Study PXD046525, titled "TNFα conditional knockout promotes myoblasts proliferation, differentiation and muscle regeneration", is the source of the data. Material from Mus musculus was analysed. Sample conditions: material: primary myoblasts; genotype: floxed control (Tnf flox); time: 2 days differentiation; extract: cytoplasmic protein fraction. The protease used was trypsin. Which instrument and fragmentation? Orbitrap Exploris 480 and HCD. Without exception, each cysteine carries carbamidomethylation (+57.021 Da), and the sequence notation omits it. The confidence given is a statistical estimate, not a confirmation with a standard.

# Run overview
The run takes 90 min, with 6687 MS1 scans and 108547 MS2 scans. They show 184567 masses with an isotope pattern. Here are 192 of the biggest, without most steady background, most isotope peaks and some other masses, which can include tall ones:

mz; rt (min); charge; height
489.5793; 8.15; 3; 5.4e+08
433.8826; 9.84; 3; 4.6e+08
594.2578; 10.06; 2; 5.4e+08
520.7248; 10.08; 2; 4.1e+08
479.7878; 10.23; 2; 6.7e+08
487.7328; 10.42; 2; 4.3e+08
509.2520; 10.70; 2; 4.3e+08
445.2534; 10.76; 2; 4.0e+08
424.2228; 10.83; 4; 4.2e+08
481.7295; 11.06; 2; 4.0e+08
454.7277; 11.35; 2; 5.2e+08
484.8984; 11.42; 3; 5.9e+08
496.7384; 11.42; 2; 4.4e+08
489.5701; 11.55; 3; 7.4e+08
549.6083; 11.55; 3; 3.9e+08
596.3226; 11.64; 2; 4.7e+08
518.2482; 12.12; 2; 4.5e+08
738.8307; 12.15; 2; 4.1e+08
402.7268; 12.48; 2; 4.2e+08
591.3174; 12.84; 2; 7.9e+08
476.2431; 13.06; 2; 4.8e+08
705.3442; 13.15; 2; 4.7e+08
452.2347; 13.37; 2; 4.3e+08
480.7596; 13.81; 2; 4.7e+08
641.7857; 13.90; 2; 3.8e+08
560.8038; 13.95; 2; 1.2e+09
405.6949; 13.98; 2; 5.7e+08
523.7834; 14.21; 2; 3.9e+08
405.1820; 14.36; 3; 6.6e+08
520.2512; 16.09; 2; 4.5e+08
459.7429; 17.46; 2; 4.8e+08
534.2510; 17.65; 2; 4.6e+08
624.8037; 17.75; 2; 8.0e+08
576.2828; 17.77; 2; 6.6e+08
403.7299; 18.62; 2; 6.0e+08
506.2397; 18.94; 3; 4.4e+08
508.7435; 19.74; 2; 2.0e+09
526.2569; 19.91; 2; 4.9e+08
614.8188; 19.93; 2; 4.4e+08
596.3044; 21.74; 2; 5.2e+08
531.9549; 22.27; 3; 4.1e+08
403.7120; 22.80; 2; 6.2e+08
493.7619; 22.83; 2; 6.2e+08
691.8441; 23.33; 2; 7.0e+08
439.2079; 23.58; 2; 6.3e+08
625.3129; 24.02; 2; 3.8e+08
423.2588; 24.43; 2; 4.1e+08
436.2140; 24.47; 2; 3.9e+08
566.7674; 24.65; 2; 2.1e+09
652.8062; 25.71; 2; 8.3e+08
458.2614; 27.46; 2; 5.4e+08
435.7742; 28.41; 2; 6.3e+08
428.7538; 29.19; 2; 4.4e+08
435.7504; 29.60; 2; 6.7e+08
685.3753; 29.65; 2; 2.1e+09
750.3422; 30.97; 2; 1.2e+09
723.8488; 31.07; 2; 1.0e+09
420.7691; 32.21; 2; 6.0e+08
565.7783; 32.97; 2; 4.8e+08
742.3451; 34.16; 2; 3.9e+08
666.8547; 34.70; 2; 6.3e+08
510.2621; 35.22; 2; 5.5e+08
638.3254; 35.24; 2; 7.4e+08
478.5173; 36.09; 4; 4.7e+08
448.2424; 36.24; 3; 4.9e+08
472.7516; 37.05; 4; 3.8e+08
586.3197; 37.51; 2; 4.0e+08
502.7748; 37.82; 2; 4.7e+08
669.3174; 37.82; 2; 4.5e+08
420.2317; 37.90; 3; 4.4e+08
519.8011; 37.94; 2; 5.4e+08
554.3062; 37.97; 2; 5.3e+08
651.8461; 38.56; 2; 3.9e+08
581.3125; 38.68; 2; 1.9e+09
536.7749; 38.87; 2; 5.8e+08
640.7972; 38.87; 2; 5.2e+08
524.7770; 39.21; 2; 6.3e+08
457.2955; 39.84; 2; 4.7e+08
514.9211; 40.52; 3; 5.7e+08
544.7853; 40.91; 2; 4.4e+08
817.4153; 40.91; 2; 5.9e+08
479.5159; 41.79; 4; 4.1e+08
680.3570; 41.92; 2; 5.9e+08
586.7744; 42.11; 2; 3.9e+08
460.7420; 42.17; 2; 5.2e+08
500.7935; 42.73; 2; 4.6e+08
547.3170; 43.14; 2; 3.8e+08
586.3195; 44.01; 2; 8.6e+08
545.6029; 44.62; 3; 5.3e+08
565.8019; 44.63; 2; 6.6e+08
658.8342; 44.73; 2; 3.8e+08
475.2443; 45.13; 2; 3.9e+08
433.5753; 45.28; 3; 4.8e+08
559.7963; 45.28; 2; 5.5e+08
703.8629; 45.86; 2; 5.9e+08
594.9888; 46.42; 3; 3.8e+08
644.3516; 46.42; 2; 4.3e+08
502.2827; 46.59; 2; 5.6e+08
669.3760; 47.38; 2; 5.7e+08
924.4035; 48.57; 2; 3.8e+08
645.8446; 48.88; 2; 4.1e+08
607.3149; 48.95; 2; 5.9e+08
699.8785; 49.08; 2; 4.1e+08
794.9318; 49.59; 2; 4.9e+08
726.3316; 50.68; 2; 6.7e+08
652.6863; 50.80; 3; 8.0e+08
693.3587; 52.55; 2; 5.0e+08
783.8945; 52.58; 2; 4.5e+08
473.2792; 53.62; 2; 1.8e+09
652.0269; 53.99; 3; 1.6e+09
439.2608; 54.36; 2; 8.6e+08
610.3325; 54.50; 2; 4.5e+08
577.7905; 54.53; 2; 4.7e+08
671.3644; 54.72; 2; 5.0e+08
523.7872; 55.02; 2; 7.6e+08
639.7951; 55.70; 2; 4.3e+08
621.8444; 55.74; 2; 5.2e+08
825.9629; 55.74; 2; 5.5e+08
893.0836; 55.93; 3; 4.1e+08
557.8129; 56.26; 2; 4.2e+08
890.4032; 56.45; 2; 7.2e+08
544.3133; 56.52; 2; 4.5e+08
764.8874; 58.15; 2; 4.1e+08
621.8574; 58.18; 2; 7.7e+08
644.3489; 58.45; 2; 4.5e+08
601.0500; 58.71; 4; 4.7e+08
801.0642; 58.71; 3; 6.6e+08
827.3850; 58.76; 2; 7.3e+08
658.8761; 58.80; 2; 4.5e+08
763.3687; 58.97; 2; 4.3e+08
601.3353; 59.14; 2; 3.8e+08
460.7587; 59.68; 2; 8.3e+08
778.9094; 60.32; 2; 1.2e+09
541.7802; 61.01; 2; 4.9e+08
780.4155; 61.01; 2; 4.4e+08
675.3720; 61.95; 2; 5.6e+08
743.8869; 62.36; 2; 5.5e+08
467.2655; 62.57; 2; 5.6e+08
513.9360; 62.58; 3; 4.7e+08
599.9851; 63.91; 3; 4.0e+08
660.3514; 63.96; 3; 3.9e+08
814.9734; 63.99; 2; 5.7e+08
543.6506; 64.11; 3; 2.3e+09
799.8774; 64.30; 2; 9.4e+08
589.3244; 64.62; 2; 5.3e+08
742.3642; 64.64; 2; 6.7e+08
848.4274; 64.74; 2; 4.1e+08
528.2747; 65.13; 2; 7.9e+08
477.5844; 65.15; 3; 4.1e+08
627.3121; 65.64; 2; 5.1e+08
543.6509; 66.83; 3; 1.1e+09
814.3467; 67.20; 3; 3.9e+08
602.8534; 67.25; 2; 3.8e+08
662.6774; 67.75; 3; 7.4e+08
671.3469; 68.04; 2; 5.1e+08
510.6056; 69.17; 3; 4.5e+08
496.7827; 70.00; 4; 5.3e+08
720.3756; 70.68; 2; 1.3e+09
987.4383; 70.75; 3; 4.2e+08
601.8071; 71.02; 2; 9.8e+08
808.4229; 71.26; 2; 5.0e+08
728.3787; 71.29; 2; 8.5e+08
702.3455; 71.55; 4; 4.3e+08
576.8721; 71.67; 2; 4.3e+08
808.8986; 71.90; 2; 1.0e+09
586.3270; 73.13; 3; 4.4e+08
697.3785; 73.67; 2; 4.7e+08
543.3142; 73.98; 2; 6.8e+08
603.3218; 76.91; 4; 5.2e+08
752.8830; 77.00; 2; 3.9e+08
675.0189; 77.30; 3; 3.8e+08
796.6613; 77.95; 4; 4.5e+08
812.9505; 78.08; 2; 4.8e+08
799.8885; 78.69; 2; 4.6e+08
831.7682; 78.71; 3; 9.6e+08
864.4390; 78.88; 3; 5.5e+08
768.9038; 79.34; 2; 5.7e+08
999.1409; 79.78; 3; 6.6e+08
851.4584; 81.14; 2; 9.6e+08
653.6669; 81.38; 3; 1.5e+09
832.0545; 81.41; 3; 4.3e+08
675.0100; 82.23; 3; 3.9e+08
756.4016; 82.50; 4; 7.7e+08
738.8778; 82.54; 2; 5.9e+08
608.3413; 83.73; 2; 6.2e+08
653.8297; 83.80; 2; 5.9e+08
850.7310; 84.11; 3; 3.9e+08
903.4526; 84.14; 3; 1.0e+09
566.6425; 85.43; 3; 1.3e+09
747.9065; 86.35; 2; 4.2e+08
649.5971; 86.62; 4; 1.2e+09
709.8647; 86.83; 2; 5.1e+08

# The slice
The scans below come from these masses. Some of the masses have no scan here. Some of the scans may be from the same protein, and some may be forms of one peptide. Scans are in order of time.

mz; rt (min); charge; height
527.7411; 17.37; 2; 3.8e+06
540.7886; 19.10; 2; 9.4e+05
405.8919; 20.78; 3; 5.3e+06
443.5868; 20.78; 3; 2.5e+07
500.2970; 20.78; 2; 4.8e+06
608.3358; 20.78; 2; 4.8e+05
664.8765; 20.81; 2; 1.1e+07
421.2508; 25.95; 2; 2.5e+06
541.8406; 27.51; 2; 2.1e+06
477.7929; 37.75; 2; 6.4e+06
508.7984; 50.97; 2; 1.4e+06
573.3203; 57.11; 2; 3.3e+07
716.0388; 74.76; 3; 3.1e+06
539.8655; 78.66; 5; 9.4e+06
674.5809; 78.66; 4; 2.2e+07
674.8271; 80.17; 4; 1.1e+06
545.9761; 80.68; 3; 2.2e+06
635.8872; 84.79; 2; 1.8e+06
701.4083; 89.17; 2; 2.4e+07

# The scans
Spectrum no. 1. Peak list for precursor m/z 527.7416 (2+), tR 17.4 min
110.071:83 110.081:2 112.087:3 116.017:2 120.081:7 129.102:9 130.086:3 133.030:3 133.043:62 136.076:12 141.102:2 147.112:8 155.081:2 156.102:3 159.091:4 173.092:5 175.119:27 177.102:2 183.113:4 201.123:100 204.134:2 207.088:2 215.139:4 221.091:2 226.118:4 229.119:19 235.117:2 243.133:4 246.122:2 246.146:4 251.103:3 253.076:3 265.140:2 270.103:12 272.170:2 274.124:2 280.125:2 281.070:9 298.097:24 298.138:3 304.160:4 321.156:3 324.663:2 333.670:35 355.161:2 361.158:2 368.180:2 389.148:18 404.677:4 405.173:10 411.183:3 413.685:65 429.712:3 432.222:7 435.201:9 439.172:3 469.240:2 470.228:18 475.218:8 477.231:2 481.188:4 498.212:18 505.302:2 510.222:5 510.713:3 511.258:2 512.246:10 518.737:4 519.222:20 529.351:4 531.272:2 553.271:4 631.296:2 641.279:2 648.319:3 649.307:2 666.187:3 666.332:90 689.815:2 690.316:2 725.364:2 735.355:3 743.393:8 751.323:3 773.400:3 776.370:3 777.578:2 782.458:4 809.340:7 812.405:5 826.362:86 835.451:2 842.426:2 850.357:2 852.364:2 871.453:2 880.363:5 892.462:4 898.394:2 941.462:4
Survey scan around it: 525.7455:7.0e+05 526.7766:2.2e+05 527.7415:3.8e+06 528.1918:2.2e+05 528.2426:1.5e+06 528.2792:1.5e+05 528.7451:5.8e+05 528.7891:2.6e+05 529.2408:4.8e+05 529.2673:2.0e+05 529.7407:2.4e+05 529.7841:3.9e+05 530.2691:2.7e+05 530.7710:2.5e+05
ID: DICHPQER
ID confidence: 99%
Source protein: Acyl-coenzyme A thioesterase 9, mitochondrial (Acot9, Q9R0X4) (or a close relative)
Annotated peaks:
m/z 110.07: immonium H
m/z 112.09: immonium R-NH3
m/z 133.04: immonium C(cam)
m/z 175.12: y1
m/z 201.12: a2
m/z 226.12: int. PQ
m/z 229.12: b2
m/z 265.14: y4++
m/z 270.10: int. CH-CO
m/z 274.12: int. IC
m/z 298.10: int. CH
m/z 304.16: y2
m/z 324.66: y5-H2O++
m/z 333.67: y5++
m/z 355.16: int. PQE
m/z 361.16: a3
m/z 389.15: b3
m/z 404.68: y6-H2O++
m/z 405.17: y6-NH3++
m/z 411.18: int. ICH
m/z 413.69: y6++
m/z 432.22: y3
m/z 470.23: y7++
m/z 511.26: y4-H2O
m/z 512.25: y4-NH3
m/z 518.74: p-H2O++
m/z 519.22: p-NH3++
m/z 648.32: y5-H2O
m/z 649.31: y5-NH3
m/z 666.33: y5
m/z 751.32: b6
m/z 809.34: y6-NH3
m/z 826.36: y6
m/z 852.36: a7
m/z 880.36: b7

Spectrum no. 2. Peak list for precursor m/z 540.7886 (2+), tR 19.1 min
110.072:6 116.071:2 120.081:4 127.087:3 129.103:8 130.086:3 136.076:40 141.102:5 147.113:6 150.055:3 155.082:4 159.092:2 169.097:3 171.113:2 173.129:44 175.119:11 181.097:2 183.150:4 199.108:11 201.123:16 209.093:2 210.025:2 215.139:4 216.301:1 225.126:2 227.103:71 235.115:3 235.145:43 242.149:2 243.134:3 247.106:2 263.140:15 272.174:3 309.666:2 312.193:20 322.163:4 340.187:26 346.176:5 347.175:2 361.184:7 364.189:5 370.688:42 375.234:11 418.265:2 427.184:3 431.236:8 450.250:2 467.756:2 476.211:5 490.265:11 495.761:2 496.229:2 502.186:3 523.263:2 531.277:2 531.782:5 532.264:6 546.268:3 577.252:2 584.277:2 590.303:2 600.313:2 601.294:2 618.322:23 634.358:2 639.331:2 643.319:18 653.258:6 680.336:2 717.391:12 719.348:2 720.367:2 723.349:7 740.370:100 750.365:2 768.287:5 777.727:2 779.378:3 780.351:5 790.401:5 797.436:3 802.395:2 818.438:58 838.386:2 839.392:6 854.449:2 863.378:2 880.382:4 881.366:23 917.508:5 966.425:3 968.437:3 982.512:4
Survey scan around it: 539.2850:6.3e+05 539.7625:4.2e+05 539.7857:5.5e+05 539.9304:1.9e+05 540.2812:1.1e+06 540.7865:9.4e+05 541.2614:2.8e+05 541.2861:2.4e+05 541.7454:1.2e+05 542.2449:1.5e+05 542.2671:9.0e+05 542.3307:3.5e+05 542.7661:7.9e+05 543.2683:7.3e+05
ID: YVTVQN(deam)TVR
ID confidence: 99%
Source protein: Acyl-coenzyme A thioesterase 9, mitochondrial (Acot9, Q9R0X4) (or a close relative)
Annotated peaks:
m/z 136.08: immonium Y
m/z 175.12: y1
m/z 235.15: a2
m/z 263.14: b2
m/z 309.67: y5++
m/z 346.18: b3-H2O
m/z 364.19: b3
m/z 375.23: y3
m/z 450.25: y8-H2O++
m/z 490.27: y4
m/z 531.78: p-H2O++
m/z 600.31: y5-H2O
m/z 601.29: y5-NH3
m/z 618.32: y5
m/z 717.39: y6
m/z 818.44: y7
m/z 917.51: y8

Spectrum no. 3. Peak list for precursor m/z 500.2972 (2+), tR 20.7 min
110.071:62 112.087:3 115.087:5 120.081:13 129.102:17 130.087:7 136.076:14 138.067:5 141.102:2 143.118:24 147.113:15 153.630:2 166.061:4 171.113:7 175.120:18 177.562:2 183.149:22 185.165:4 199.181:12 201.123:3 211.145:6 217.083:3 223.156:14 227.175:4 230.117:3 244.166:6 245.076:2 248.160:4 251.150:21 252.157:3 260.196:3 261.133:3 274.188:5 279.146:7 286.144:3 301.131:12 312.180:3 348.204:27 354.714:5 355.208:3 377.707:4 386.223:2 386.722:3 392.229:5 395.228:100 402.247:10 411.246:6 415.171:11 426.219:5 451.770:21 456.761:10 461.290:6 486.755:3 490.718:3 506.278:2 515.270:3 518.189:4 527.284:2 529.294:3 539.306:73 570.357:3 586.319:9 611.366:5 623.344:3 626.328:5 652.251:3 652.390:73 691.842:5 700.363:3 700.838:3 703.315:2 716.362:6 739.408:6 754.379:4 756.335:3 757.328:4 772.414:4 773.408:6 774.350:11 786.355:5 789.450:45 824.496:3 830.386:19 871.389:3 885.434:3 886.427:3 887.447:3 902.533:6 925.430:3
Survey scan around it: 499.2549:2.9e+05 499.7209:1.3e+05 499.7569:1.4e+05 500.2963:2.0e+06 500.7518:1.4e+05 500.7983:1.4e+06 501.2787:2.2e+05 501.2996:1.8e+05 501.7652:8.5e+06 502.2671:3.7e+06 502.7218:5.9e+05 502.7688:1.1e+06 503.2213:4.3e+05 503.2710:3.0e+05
ID: PLHIHQVR
ID confidence: 99%
Source protein: Acyl-coenzyme A thioesterase 9, mitochondrial (Acot9, Q9R0X4)
Annotated peaks:
m/z 110.07: immonium H
m/z 112.09: immonium R-NH3
m/z 175.12: y1
m/z 183.15: a2
m/z 211.15: b2
m/z 223.16: int. LH-CO
m/z 251.15: int. LH
m/z 274.19: y2
m/z 348.20: b3
m/z 395.23: y6++
m/z 402.25: y3
m/z 451.77: y7++
m/z 461.29: b4
m/z 539.31: y4
m/z 652.39: y5
m/z 789.45: y6
m/z 902.53: y7

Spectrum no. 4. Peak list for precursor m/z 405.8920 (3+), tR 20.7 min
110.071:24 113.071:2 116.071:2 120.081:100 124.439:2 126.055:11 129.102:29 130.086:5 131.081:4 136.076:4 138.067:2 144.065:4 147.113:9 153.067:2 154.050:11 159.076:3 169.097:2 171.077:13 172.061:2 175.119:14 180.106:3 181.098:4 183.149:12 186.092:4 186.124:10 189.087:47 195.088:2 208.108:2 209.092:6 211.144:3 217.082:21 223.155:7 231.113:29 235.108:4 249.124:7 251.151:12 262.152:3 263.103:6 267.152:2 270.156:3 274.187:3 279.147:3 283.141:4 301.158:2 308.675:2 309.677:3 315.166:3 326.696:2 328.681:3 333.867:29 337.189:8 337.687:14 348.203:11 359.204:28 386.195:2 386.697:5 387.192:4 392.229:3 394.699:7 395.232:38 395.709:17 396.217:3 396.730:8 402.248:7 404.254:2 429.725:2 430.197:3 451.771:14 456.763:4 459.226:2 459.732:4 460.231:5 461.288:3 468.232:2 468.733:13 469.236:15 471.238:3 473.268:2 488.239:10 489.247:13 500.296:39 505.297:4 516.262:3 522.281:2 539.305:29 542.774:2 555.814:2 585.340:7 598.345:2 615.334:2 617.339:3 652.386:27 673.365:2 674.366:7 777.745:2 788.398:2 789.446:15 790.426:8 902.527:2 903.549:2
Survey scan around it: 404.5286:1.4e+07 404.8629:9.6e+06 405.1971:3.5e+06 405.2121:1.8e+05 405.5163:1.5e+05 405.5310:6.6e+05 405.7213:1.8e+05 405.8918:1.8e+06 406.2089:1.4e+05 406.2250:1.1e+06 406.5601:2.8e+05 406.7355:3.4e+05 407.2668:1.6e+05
Relative to scan 3, the neutral mass is about 216.07 Da heavier. The two peak together, so the shorter may have broken off the longer in the ion source. Shared peaks include that scan's y2, y3, y4, y5, y6, y6++, y7 and y7++.
ID: SEPLHIHQVR
ID confidence: 99%
Source protein: Acyl-coenzyme A thioesterase 9, mitochondrial (Acot9, Q9R0X4)
Annotated peaks:
m/z 110.07: immonium H
m/z 175.12: y1
m/z 189.09: a2
m/z 217.08: b2
m/z 270.16: y4++
m/z 274.19: y2
m/z 326.70: y5++
m/z 333.87: y8+++
m/z 348.20: int. PLH
m/z 395.23: y6++
m/z 402.25: y3
m/z 451.77: y7++
m/z 461.29: int. PLHI
m/z 500.30: y8++
m/z 522.28: y4-NH3
m/z 539.31: y4
m/z 555.81: y9-H2O++
m/z 598.35: int. PLHIH
m/z 652.39: y5
m/z 789.45: y6
m/z 902.53: y7

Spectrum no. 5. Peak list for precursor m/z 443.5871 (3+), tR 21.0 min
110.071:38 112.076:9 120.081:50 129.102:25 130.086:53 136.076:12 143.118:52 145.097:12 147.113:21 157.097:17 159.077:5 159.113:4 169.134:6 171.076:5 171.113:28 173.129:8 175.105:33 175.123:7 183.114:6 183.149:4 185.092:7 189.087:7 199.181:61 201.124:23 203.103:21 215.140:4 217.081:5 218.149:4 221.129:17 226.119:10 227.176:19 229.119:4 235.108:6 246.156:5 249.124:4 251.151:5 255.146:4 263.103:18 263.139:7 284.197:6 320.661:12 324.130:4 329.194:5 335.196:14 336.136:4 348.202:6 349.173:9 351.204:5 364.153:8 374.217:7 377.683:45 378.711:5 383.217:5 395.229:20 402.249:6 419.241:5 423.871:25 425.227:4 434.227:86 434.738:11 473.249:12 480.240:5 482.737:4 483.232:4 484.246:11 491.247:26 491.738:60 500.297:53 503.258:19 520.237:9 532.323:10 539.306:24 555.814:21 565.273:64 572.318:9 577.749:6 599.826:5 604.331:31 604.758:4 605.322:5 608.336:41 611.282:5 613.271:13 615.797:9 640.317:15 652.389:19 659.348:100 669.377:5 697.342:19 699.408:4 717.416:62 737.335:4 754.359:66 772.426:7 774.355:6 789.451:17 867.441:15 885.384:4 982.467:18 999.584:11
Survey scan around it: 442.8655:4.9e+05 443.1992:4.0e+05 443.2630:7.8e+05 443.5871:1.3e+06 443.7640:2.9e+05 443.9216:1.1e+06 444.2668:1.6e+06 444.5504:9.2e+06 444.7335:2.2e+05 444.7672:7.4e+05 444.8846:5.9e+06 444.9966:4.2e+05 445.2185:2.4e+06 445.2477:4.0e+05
Compared with scan 4, this peptide measures about 113.09 Da heavier. The two peak together, so the shorter may have broken off the longer in the ion source. Shared peaks include scan 4's y3, y4, y5, y6, y6++ and y8++.
ID: ISEPLHIHQVR
ID confidence: 99%
Source protein: Acyl-coenzyme A thioesterase 9, mitochondrial (Acot9, Q9R0X4)
Annotated peaks:
m/z 110.07: immonium H
m/z 173.13: a2
m/z 183.11: b2-H2O
m/z 201.12: b2
m/z 348.20: int. PLH
m/z 395.23: y6++
m/z 402.25: y3
m/z 500.30: y8++
m/z 539.31: y4
m/z 555.81: y9-H2O++
m/z 599.83: y10-NH3++
m/z 608.34: y10++
m/z 652.39: y5
m/z 659.35: b6-H2O
m/z 772.43: b7-H2O
m/z 789.45: y6
m/z 999.58: y8

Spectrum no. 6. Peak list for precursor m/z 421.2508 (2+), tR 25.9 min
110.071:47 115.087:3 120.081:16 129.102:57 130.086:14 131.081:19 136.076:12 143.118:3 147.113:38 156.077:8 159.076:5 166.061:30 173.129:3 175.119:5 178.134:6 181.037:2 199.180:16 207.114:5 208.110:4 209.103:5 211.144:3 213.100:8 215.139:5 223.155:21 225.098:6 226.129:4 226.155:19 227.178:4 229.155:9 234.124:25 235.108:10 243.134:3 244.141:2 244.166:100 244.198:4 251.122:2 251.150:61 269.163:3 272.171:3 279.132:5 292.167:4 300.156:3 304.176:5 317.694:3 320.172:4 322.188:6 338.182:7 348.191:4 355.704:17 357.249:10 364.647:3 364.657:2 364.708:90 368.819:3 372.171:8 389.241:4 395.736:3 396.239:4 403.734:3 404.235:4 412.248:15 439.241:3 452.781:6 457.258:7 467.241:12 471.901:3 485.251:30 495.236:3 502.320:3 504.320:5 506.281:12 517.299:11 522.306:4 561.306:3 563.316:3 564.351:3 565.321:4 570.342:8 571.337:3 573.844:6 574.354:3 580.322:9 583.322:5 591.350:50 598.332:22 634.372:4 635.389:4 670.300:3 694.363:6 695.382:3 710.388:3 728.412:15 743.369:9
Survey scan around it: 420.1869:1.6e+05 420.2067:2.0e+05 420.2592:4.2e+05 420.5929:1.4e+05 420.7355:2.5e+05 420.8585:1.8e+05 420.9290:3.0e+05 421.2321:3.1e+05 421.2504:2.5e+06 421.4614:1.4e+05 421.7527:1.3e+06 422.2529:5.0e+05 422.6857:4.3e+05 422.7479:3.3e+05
ID: LHSFLPK
ID confidence: 99%
Source protein: Acyl-coenzyme A thioesterase 9, mitochondrial (Acot9, Q9R0X4) (or a close relative)
Annotated peaks:
m/z 110.07: immonium H
m/z 120.08: immonium F
m/z 129.10: y1-H2O
m/z 130.09: y1-NH3
m/z 147.11: y1
m/z 207.11: int. SF-CO
m/z 211.14: int. LP
m/z 223.16: a2
m/z 225.10: int. HS
m/z 226.16: y2-H2O
m/z 234.12: b4-H2O++
m/z 235.11: int. SF
m/z 244.17: y2
m/z 251.15: b2
m/z 320.17: b3-H2O
m/z 338.18: b3
m/z 348.19: int. SFL
m/z 355.70: y6-H2O++
m/z 357.25: y3
m/z 364.71: y6++
m/z 412.25: p-H2O++
m/z 457.26: a4
m/z 467.24: b4-H2O
m/z 485.25: b4
m/z 504.32: y4
m/z 570.34: a5
m/z 580.32: b5-H2O
m/z 591.35: y5
m/z 598.33: b5
m/z 695.38: b6
m/z 728.41: y6

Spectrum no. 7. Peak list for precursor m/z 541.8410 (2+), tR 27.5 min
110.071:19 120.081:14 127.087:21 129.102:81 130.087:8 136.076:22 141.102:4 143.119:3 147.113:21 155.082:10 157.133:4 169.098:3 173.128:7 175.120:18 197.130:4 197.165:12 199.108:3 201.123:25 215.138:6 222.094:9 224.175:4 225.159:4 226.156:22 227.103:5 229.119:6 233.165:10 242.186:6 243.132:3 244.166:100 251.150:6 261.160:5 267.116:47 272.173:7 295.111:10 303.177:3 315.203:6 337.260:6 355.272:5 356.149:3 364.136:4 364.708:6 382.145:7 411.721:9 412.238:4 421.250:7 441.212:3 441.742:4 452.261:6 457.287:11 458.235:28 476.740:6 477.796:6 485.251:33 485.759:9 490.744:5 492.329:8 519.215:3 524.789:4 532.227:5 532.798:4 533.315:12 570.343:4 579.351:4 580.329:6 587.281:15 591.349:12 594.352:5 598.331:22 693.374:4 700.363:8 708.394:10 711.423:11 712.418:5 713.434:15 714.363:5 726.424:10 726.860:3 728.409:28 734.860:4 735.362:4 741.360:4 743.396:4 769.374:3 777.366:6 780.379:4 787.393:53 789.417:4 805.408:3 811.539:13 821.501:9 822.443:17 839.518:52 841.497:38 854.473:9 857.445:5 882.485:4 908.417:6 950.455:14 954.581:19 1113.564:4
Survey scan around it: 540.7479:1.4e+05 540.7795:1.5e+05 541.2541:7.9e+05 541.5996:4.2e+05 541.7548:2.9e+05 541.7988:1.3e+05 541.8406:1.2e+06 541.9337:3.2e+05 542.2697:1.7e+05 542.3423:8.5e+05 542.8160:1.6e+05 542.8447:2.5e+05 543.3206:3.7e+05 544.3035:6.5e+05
Against scan 6, this peptide measures about 241.18 Da heavier. Recurring here: scan 6's y1, y2, y5, y6 and y6++. Moved by the same mass: that scan's b2 to 492.33 (b4 here), b3 to 579.35 (b5 here), b4 to 726.42 (b6 here), b5 to 839.52 (b7 here).
ID: KLLHSFLPK
ID confidence: 99%
Source protein: Acyl-coenzyme A thioesterase 9, mitochondrial (Acot9, Q9R0X4) (or a close relative)
Annotated peaks:
m/z 110.07: immonium H
m/z 120.08: immonium F
m/z 129.10: y1-H2O
m/z 130.09: y1-NH3
m/z 147.11: y1
m/z 224.18: b2-H2O
m/z 225.16: b2-NH3
m/z 226.16: y2-H2O
m/z 242.19: b2
m/z 244.17: y2
m/z 337.26: b3-H2O
m/z 355.27: b3
m/z 364.71: y6++
m/z 412.24: y7-H2O++
m/z 421.25: y7++
m/z 477.80: y8++
m/z 485.25: int. LHSF
m/z 492.33: b4
m/z 579.35: b5
m/z 591.35: y5
m/z 726.42: b6
m/z 728.41: y6
m/z 821.50: b7-H2O
m/z 839.52: b7
m/z 841.50: y7
m/z 954.58: y8
Probably co-isolated: MYSIEPADR, 2+, precursor 541.25. Ions: y1 175.12, b2 295.11, b3 382.15, y4 458.24, y5 587.28, y6 700.36, y7 787.39, y8 950.46

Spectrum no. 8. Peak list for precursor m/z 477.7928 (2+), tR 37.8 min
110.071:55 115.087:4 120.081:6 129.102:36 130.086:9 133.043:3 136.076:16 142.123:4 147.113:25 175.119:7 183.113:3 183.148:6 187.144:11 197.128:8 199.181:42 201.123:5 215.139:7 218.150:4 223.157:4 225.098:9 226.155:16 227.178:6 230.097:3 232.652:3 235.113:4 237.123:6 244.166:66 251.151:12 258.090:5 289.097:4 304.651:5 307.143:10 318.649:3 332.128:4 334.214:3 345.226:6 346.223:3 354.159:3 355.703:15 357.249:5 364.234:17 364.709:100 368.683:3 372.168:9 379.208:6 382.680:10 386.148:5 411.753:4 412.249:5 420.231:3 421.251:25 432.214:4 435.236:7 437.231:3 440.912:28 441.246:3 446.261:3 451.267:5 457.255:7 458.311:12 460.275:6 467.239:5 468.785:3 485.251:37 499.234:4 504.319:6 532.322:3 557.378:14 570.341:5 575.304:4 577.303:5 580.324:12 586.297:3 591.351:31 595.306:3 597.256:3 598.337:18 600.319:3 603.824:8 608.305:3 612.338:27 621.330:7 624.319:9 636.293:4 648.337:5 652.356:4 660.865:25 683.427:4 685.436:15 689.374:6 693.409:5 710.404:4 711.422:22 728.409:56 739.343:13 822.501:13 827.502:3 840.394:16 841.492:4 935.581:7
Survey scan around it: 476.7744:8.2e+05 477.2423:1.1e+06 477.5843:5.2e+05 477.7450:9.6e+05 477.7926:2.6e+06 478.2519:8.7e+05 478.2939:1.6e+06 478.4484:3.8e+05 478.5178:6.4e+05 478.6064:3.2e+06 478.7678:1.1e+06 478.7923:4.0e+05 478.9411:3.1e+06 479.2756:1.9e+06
Relative to scan 6, this peptide measures about 113.08 Da heavier. Recurring here: that scan's y1, y2, y3, y4, y5, y6 and y6++. Moved by the same mass: scan 6's b2 to 364.23 (b3 here), b3 to 451.27 (b4 here), b4 to 598.34 (b5 here), b5 to 711.42 (b6 here).
ID: LLHSFLPK
ID confidence: 99%
Source protein: Acyl-coenzyme A thioesterase 9, mitochondrial (Acot9, Q9R0X4) (or a close relative)
Annotated peaks:
m/z 110.07: immonium H
m/z 120.08: immonium F
m/z 129.10: y1-H2O
m/z 130.09: y1-NH3
m/z 147.11: y1
m/z 199.18: a2
m/z 223.16: int. LH-CO
m/z 225.10: int. HS
m/z 226.16: y2-H2O
m/z 227.18: b2
m/z 244.17: y2
m/z 251.15: int. LH
m/z 346.22: b3-H2O
m/z 354.16: int. HSF-H2O
m/z 355.70: y6-H2O++
m/z 357.25: y3
m/z 364.23: b3
m/z 364.71: y6++
m/z 372.17: int. HSF
m/z 412.25: y7-H2O++
m/z 421.25: y7++
m/z 451.27: b4
m/z 468.79: p-H2O++
m/z 485.25: int. LHSF
m/z 504.32: y4
m/z 570.34: a5
m/z 580.32: b5-H2O
m/z 591.35: y5
m/z 598.34: b5
m/z 683.43: a6
m/z 693.41: b6-H2O
m/z 710.40: y6-H2O
m/z 711.42: b6
m/z 728.41: y6
m/z 841.49: y7
Probably co-isolated: LPCQLHQVIVAR, 3+, precursor 478.61. Ions: y1 175.12, y3 345.23, y4 458.31, b4 499.23, y5 557.38, y6 685.44, y7 822.50, y8 935.58

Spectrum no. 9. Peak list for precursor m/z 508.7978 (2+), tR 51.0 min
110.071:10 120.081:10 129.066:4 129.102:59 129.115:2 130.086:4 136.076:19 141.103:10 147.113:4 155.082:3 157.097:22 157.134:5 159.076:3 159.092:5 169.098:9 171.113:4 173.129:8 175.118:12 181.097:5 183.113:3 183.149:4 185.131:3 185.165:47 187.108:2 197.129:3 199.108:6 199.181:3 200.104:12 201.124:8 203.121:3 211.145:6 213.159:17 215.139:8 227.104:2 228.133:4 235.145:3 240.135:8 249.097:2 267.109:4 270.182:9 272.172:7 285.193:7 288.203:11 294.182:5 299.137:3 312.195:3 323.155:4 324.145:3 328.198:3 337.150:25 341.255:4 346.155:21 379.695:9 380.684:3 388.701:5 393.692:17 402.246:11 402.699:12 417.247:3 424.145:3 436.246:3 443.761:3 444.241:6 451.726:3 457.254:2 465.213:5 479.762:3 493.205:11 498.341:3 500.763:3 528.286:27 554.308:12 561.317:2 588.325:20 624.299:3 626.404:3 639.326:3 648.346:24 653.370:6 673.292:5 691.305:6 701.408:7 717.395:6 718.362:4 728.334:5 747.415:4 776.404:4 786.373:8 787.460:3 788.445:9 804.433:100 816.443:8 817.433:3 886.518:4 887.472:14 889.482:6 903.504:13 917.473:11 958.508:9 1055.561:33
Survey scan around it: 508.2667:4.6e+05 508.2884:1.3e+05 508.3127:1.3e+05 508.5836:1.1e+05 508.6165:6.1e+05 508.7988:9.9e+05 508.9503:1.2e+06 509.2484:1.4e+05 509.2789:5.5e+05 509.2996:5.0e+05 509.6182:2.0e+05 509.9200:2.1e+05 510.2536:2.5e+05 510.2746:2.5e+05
ID: IVGVSTVWR
ID confidence: 99%
Source protein: Acyl-coenzyme A thioesterase 9, mitochondrial (Acot9, Q9R0X4)
Annotated peaks:
m/z 129.12: immonium R
m/z 159.09: immonium W
m/z 175.12: y1
m/z 185.17: a2
m/z 213.16: b2
m/z 270.18: b3
m/z 561.32: y4
m/z 648.35: y5
m/z 747.42: y6
m/z 804.43: y7
m/z 903.50: y8

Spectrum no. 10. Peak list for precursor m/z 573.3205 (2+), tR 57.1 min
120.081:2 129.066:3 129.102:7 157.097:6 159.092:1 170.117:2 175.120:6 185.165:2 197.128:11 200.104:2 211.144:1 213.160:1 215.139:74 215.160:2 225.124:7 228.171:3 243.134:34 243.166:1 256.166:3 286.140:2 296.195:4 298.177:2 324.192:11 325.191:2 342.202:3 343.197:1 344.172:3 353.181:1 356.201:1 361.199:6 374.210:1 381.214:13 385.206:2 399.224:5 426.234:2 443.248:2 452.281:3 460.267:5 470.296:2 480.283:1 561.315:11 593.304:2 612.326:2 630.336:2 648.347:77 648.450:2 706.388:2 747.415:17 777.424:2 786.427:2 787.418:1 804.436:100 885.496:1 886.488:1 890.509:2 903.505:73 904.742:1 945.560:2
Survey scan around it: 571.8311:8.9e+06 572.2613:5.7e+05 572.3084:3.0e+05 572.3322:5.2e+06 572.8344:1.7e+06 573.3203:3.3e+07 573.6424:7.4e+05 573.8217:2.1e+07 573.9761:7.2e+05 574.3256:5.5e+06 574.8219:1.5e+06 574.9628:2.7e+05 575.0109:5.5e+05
Relative to scan 9, the neutral mass is about 129.05 Da heavier. Shared peaks include scan 9's y1, y4, y5, y6, y7 and y8. Shifted by that mass: scan 9's b2 to 342.20 (b3 here), b3 to 399.22 (b4 here).
ID: EIVGVSTVWR
ID confidence: 99%
Source protein: Acyl-coenzyme A thioesterase 9, mitochondrial (Acot9, Q9R0X4)
Annotated peaks:
m/z 129.10: int. VG-CO
m/z 157.10: int. VG
m/z 159.09: immonium W
m/z 175.12: y1
m/z 185.17: int. IV-CO
m/z 213.16: int. IV
m/z 215.14: a2
m/z 225.12: b2-H2O
m/z 243.13: b2
m/z 256.17: int. VGV
m/z 324.19: b3-H2O
m/z 342.20: b3
m/z 343.20: int. VGVS
m/z 344.17: y2-NH3
m/z 361.20: y2
m/z 374.21: y6++
m/z 381.21: b4-H2O
m/z 399.22: b4
m/z 460.27: y3
m/z 480.28: b5-H2O
m/z 561.32: y4
m/z 630.34: y5-H2O
m/z 648.35: y5
m/z 747.42: y6
m/z 786.43: y7-H2O
m/z 787.42: y7-NH3
m/z 804.44: y7
m/z 885.50: y8-H2O
m/z 903.51: y8
Probably co-isolated: EQLAIAEFAR, 2+, precursor 574.31. Ions: y5 593.30, y6 706.39, y7 777.42, y8 890.51

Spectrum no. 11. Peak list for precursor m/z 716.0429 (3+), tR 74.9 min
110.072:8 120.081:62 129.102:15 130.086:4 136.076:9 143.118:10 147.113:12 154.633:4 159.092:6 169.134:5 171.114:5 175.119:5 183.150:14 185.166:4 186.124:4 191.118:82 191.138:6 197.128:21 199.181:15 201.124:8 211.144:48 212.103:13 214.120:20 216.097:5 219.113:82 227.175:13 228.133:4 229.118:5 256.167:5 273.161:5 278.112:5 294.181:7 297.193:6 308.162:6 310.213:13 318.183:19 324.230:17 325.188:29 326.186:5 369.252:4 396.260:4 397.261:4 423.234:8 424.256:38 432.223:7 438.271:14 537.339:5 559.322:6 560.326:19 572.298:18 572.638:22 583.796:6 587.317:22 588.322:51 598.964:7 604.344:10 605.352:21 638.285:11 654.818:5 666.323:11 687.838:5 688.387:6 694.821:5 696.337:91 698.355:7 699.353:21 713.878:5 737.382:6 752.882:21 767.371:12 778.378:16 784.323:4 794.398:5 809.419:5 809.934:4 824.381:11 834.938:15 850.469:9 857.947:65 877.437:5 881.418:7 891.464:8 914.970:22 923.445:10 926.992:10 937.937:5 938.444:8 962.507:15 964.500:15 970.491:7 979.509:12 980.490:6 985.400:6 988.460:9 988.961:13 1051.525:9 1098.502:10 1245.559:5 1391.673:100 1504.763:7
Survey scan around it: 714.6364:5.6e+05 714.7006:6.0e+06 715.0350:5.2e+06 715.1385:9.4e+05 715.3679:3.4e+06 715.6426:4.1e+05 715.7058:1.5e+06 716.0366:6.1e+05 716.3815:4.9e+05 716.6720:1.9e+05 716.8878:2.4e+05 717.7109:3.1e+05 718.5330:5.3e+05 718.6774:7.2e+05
ID: AFVNPLIPENKEEEELFK
ID confidence: 99%
Source protein: Acyl-coenzyme A thioesterase 9, mitochondrial (Acot9, Q9R0X4)
Annotated peaks:
m/z 120.08: immonium F
m/z 129.10: y1-H2O
m/z 130.09: y1-NH3
m/z 147.11: y1
m/z 183.15: int. PL-CO
m/z 186.12: int. VN-CO
m/z 191.12: a2
m/z 199.18: int. LI-CO
m/z 211.14: int. PL
m/z 212.10: int. NP
m/z 214.12: int. VN
m/z 219.11: b2
m/z 227.18: int. LI
m/z 294.18: y2
m/z 318.18: b3
m/z 324.23: int. PLI
m/z 325.19: int. NPL
m/z 424.26: int. VNPL
m/z 432.22: b4
m/z 438.27: int. NPLI
m/z 687.84: y11-NH3++
m/z 696.34: y11++
m/z 752.88: y12++
m/z 794.40: y6
m/z 809.42: y13++
m/z 857.95: y14++
m/z 914.97: y15++
m/z 923.45: y7
m/z 964.50: y16++
m/z 1051.53: y8
m/z 1391.67: y11
m/z 1504.76: y12

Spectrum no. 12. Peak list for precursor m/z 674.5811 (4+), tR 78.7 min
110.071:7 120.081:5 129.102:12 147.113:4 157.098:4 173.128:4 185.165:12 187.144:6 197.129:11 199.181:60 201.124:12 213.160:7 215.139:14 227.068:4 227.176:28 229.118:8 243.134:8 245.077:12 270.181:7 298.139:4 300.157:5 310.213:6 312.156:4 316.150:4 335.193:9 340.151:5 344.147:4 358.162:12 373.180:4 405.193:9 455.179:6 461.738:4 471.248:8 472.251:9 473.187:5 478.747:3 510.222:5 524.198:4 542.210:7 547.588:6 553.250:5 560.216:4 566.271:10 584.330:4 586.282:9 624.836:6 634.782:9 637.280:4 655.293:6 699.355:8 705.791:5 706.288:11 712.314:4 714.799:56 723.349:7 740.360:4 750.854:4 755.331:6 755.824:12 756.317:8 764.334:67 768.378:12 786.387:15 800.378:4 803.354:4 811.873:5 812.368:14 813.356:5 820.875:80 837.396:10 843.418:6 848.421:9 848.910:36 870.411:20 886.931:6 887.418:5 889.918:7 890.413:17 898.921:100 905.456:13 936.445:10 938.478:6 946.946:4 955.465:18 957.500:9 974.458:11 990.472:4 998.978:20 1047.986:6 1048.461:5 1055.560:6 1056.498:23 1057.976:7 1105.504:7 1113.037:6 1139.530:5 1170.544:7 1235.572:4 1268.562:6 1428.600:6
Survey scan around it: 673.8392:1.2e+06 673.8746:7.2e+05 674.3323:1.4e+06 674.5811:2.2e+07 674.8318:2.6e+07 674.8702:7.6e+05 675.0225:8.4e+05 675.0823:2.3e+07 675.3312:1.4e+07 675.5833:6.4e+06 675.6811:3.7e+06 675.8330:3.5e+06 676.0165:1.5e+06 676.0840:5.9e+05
ID: ILEDLDSLGVLVCYMHNHNHSTK
ID confidence: 99%
Source protein: Acyl-coenzyme A thioesterase 9, mitochondrial (Acot9, Q9R0X4)
Annotated peaks:
m/z 110.07: immonium H
m/z 129.10: y1-H2O
m/z 147.11: y1
m/z 157.10: int. GV
m/z 173.13: int. SL-CO
m/z 185.17: int. VL-CO
m/z 199.18: a2
m/z 201.12: int. SL
m/z 213.16: int. VL
m/z 215.14: int. LE-CO
m/z 227.07: int. ED-H2O
m/z 227.18: b2
m/z 229.12: int. DL
m/z 243.13: int. LE
m/z 245.08: int. ED
m/z 270.18: int. LGV
m/z 298.14: int. LDS-H2O
m/z 316.15: int. LDS
m/z 335.19: y3
m/z 340.15: int. LED-H2O
m/z 344.15: int. DLD
m/z 358.16: int. LED
m/z 471.25: b4
m/z 472.25: y4
m/z 473.19: int. EDLD
m/z 547.59: y13+++
m/z 553.25: y9++
m/z 584.33: b5
m/z 634.78: y10++
m/z 699.36: b6
m/z 705.79: y11-H2O++
m/z 706.29: y11-NH3++
m/z 714.80: y11++
m/z 723.35: y6
m/z 755.33: y12-H2O++
m/z 755.82: y12-NH3++
m/z 764.33: y12++
m/z 768.38: b7-H2O
m/z 786.39: b7
m/z 811.87: y13-H2O++
m/z 812.37: y13-NH3++
m/z 820.88: y13++
m/z 837.40: y7
m/z 870.41: y14++
m/z 889.92: y15-H2O++
m/z 890.41: y15-NH3++
m/z 898.92: y15++
m/z 938.48: b9-H2O
m/z 946.95: y16-NH3++
m/z 955.47: y16++
m/z 974.46: y8
m/z 990.47: y17-NH3++
m/z 998.98: y17++
m/z 1047.99: y18-NH3++
m/z 1055.56: b10
m/z 1056.50: y18++
m/z 1105.50: y9
m/z 1113.04: y19++
m/z 1170.54: y20++
m/z 1268.56: y10
m/z 1428.60: y11

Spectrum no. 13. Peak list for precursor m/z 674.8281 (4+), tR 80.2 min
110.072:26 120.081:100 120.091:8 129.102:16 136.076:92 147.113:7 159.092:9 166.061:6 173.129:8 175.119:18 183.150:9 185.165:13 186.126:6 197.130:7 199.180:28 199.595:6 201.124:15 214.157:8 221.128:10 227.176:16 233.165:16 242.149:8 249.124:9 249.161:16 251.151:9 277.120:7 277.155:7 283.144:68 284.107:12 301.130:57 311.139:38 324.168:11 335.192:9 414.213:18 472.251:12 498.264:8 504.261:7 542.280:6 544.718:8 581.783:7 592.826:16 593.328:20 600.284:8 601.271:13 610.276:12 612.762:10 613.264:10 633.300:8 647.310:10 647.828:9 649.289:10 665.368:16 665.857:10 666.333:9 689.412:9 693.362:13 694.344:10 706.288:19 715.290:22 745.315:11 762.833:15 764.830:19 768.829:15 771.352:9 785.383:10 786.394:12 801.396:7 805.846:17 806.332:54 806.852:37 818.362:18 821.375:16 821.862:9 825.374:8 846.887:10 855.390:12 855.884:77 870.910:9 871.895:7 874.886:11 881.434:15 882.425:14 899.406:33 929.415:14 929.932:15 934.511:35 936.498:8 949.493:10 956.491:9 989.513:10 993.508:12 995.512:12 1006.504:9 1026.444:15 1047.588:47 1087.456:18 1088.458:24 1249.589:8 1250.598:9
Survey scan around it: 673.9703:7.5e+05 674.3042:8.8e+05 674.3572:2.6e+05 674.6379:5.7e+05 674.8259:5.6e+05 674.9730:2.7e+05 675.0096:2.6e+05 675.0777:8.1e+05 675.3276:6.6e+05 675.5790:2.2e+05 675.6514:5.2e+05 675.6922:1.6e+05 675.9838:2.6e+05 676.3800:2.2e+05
ID: ILEDLDSLGVLVCYMHNHN(deam)HSTK
ID confidence: 50%
Runners-up: ILEDLDSLGVLVCYMHN(deam)HNHSTK [35%]; anything else [15%]
Source protein: Acyl-coenzyme A thioesterase 9, mitochondrial (Acot9, Q9R0X4)
Annotated peaks (top candidate):
m/z 110.07: immonium H
m/z 129.10: y1-H2O
m/z 136.08: immonium Y
m/z 147.11: y1
m/z 159.09: y3-H2O++
m/z 199.18: a2
m/z 227.18: b2
m/z 335.19: y3
m/z 472.25: y4
m/z 706.29: y11-H2O++
m/z 715.29: y11++
m/z 764.83: y12++
m/z 786.39: b7
m/z 821.38: y13++
m/z 870.91: y14++
m/z 899.41: y15++
m/z 956.49: b9
m/z 1088.46: y9-H2O

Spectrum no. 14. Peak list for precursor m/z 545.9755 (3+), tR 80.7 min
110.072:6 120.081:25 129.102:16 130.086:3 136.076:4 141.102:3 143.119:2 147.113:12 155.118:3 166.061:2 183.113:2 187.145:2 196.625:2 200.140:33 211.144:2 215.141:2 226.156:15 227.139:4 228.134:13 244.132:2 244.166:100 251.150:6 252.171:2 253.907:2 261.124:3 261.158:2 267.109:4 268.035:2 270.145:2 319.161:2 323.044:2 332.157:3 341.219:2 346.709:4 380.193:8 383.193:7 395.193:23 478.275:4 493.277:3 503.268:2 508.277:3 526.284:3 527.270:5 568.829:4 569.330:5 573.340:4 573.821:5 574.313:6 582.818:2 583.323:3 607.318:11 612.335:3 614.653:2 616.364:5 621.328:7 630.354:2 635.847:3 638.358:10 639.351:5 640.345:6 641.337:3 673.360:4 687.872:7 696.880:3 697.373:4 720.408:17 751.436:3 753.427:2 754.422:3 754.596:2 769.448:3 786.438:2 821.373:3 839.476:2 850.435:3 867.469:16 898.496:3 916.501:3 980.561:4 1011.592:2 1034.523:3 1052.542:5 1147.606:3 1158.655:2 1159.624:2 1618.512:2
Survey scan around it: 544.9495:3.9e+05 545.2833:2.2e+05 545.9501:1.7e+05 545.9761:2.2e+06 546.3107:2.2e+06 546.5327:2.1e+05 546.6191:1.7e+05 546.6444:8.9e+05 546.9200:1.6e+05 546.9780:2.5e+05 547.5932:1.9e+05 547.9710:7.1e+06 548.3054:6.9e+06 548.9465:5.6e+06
ID: NIIHELFLT(-h2o)TLDPK
ID confidence: 40%
Runners-up: NIIHELFLTT(-h2o)LDPK [40%]; NIIHELFLTTLD(-h2o)PK [10%]
Source protein: Acyl-coenzyme A thioesterase 9, mitochondrial (Acot9, Q9R0X4)
Annotated peaks (top candidate):
m/z 110.07: immonium H
m/z 120.08: immonium F
m/z 129.10: y1-H2O
m/z 130.09: y1-NH3
m/z 147.11: y1
m/z 187.15: int. TL-CO
m/z 200.14: a2
m/z 215.14: int. TL
m/z 226.16: y2-H2O
m/z 227.14: y2-NH3
m/z 228.13: b2
m/z 244.17: y2
m/z 251.15: int. IH
m/z 261.16: int. LF
m/z 267.11: int. HE
m/z 341.22: b3
m/z 380.19: int. IHE
m/z 478.28: b4
m/z 493.28: int. IIHE
m/z 573.82: b10-H2O++
m/z 574.31: b10-NH3++
m/z 582.82: b10++
m/z 583.32: b10++ 13C
m/z 607.32: b5
m/z 630.35: b11-H2O++
m/z 638.36: y6-H2O
m/z 639.35: y11-H2O++
m/z 687.87: b12-H2O++
m/z 696.88: b12++
m/z 720.41: b6
m/z 751.44: y7-H2O
m/z 769.45: y7
m/z 839.48: a7
m/z 850.44: b7-NH3
m/z 867.47: b7
m/z 898.50: y8-H2O
m/z 916.50: y8
m/z 980.56: b8
m/z 1011.59: y9-H2O
m/z 1147.61: b10-NH3
m/z 1158.66: y10

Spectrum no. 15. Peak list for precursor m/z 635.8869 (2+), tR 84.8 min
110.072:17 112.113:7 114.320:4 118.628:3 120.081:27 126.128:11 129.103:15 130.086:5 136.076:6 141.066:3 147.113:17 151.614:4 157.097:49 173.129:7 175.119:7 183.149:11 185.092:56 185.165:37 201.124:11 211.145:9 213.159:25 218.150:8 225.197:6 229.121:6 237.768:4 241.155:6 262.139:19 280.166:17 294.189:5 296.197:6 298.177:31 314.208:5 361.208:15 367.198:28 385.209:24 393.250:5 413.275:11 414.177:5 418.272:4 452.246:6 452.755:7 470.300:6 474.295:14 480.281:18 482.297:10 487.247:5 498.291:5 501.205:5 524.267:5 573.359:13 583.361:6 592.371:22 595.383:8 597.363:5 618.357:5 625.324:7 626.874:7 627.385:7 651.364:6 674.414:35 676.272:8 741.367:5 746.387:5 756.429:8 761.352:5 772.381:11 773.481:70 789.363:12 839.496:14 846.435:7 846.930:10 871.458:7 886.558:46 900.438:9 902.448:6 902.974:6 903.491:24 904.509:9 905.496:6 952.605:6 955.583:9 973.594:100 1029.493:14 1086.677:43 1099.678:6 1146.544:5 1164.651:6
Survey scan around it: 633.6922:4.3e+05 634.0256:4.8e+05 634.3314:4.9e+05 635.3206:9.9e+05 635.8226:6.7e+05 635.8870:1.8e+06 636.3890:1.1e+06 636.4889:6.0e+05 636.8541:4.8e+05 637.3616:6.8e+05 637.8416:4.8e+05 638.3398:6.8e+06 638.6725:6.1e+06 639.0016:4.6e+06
ID: SPLSIVTVLVDK
ID confidence: 99%
Source protein: Acyl-coenzyme A thioesterase 9, mitochondrial (Acot9, Q9R0X4)
Annotated peaks:
m/z 129.10: y1-H2O
m/z 130.09: y1-NH3
m/z 147.11: y1
m/z 157.10: a2
m/z 173.13: int. LS-CO
m/z 183.15: int. PL-CO
m/z 185.09: b2
m/z 185.17: int. IV-CO
m/z 201.12: int. LS
m/z 211.15: int. PL
m/z 213.16: int. IV
m/z 262.14: y2
m/z 280.17: b3-H2O
m/z 296.20: int. LSI-H2O
m/z 298.18: b3
m/z 314.21: int. LSI
m/z 361.21: y3
m/z 367.20: b4-H2O
m/z 385.21: b4
m/z 413.28: int. LSIV
m/z 470.30: a5
m/z 474.30: y4
m/z 480.28: b5-H2O
m/z 498.29: b5
m/z 573.36: y5
m/z 583.36: y11-H2O++
m/z 592.37: y11++
m/z 597.36: b6
m/z 626.87: p-H2O++
m/z 674.41: y6
m/z 773.48: y7
m/z 886.56: y8
m/z 955.58: y9-H2O
m/z 973.59: y9
m/z 1086.68: y10

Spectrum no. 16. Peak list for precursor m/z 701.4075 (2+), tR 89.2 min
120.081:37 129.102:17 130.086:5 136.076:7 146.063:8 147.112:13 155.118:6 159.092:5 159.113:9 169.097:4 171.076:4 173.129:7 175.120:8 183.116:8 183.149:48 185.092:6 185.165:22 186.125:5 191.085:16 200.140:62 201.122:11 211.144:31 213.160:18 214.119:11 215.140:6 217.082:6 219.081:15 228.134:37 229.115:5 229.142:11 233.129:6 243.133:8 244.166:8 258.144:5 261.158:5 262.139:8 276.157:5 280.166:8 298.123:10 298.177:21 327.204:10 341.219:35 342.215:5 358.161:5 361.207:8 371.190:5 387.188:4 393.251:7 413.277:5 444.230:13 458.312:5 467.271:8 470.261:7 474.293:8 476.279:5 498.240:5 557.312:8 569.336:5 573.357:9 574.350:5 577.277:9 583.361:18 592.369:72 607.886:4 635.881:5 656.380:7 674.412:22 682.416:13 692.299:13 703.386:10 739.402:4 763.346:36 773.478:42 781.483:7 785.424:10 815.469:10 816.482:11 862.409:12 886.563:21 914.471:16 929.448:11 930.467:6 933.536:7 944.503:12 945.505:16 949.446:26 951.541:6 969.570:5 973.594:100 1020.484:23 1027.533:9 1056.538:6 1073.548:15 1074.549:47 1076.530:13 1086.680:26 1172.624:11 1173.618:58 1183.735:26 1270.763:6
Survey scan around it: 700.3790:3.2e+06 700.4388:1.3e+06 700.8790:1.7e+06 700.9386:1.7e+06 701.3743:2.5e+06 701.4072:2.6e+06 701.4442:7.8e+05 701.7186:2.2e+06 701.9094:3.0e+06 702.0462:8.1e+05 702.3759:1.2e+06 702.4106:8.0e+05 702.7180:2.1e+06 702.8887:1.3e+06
Against scan 15, this peptide measures about 131.04 Da heavier. Recurring here: that scan's y4, y5, y6, y7, y8, y9, y10 and y11++.
ID: MSPLSIVTVLVDK
ID confidence: 99%
Source protein: Acyl-coenzyme A thioesterase 9, mitochondrial (Acot9, Q9R0X4)
Annotated peaks:
m/z 129.10: y1-H2O
m/z 130.09: y1-NH3
m/z 147.11: y1
m/z 191.09: a2
m/z 219.08: b2
m/z 262.14: y2
m/z 280.17: int. SPL-H2O
m/z 298.12: b3-H2O
m/z 298.18: int. SPL
m/z 361.21: y3
m/z 413.28: int. LSIV
m/z 474.29: y4
m/z 498.24: b5-H2O
m/z 573.36: y5
m/z 583.36: y11-H2O++
m/z 592.37: y11++
m/z 635.88: y12++
m/z 674.41: y6
m/z 773.48: y7
m/z 886.56: y8
m/z 973.59: y9
m/z 1086.68: y10
m/z 1183.74: y11
m/z 1270.76: y12
Probably co-isolated: NIVEEIEDLVAR, 2+, precursor 700.38. Ions: y1 175.12, b2 228.13, b3 327.20, y4 458.31, y7 815.47, y8 944.50, y9 1073.55, y10 1172.62

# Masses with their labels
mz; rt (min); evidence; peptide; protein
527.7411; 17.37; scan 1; DICHPQER; Acot9 (or a close relative)
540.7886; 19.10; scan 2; YVTVQN(deam)TVR; Acot9 (or a close relative)
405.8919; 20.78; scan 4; SEPLHIHQVR; Acot9
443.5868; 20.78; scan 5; ISEPLHIHQVR; Acot9
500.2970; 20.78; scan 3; PLHIHQVR; Acot9
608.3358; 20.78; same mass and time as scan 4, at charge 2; SEPLHIHQVR; Acot9
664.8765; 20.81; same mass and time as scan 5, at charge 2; ISEPLHIHQVR; Acot9
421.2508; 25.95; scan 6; LHSFLPK; Acot9 (or a close relative)
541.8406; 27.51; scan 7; KLLHSFLPK; Acot9 (or a close relative)
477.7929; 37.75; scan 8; LLHSFLPK; Acot9 (or a close relative)
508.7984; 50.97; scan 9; IVGVSTVWR; Acot9
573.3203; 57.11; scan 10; EIVGVSTVWR; Acot9
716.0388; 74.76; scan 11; AFVNPLIPENKEEEELFK; Acot9
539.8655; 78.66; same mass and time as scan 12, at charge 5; ILEDLDSLGVLVCYMHNHNHSTK; Acot9
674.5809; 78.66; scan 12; ILEDLDSLGVLVCYMHNHNHSTK; Acot9
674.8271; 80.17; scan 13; ILEDLDSLGVLVCYMHNHN(deam)HSTK (site uncertain); Acot9
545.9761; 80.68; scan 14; NIIHELFLT(-h2o)TLDPK (site uncertain); Acot9
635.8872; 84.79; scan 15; SPLSIVTVLVDK; Acot9
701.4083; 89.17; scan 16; MSPLSIVTVLVDK; Acot9

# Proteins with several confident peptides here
- Scans 1, 2, 3, 4, 5, 6, 7, 8, 9, 10, 11, 12, 13, 14, 15 and 16: 15 peptides of Acyl-coenzyme A thioesterase 9, mitochondrial (Acot9, Q9R0X4). These scans cover residues 30-40, 45-54, 64-72, 103-111, 115-150, 214-231, 259-272 and 297-304 of its 439 residues. 5 of the peptides could also come from a close relative.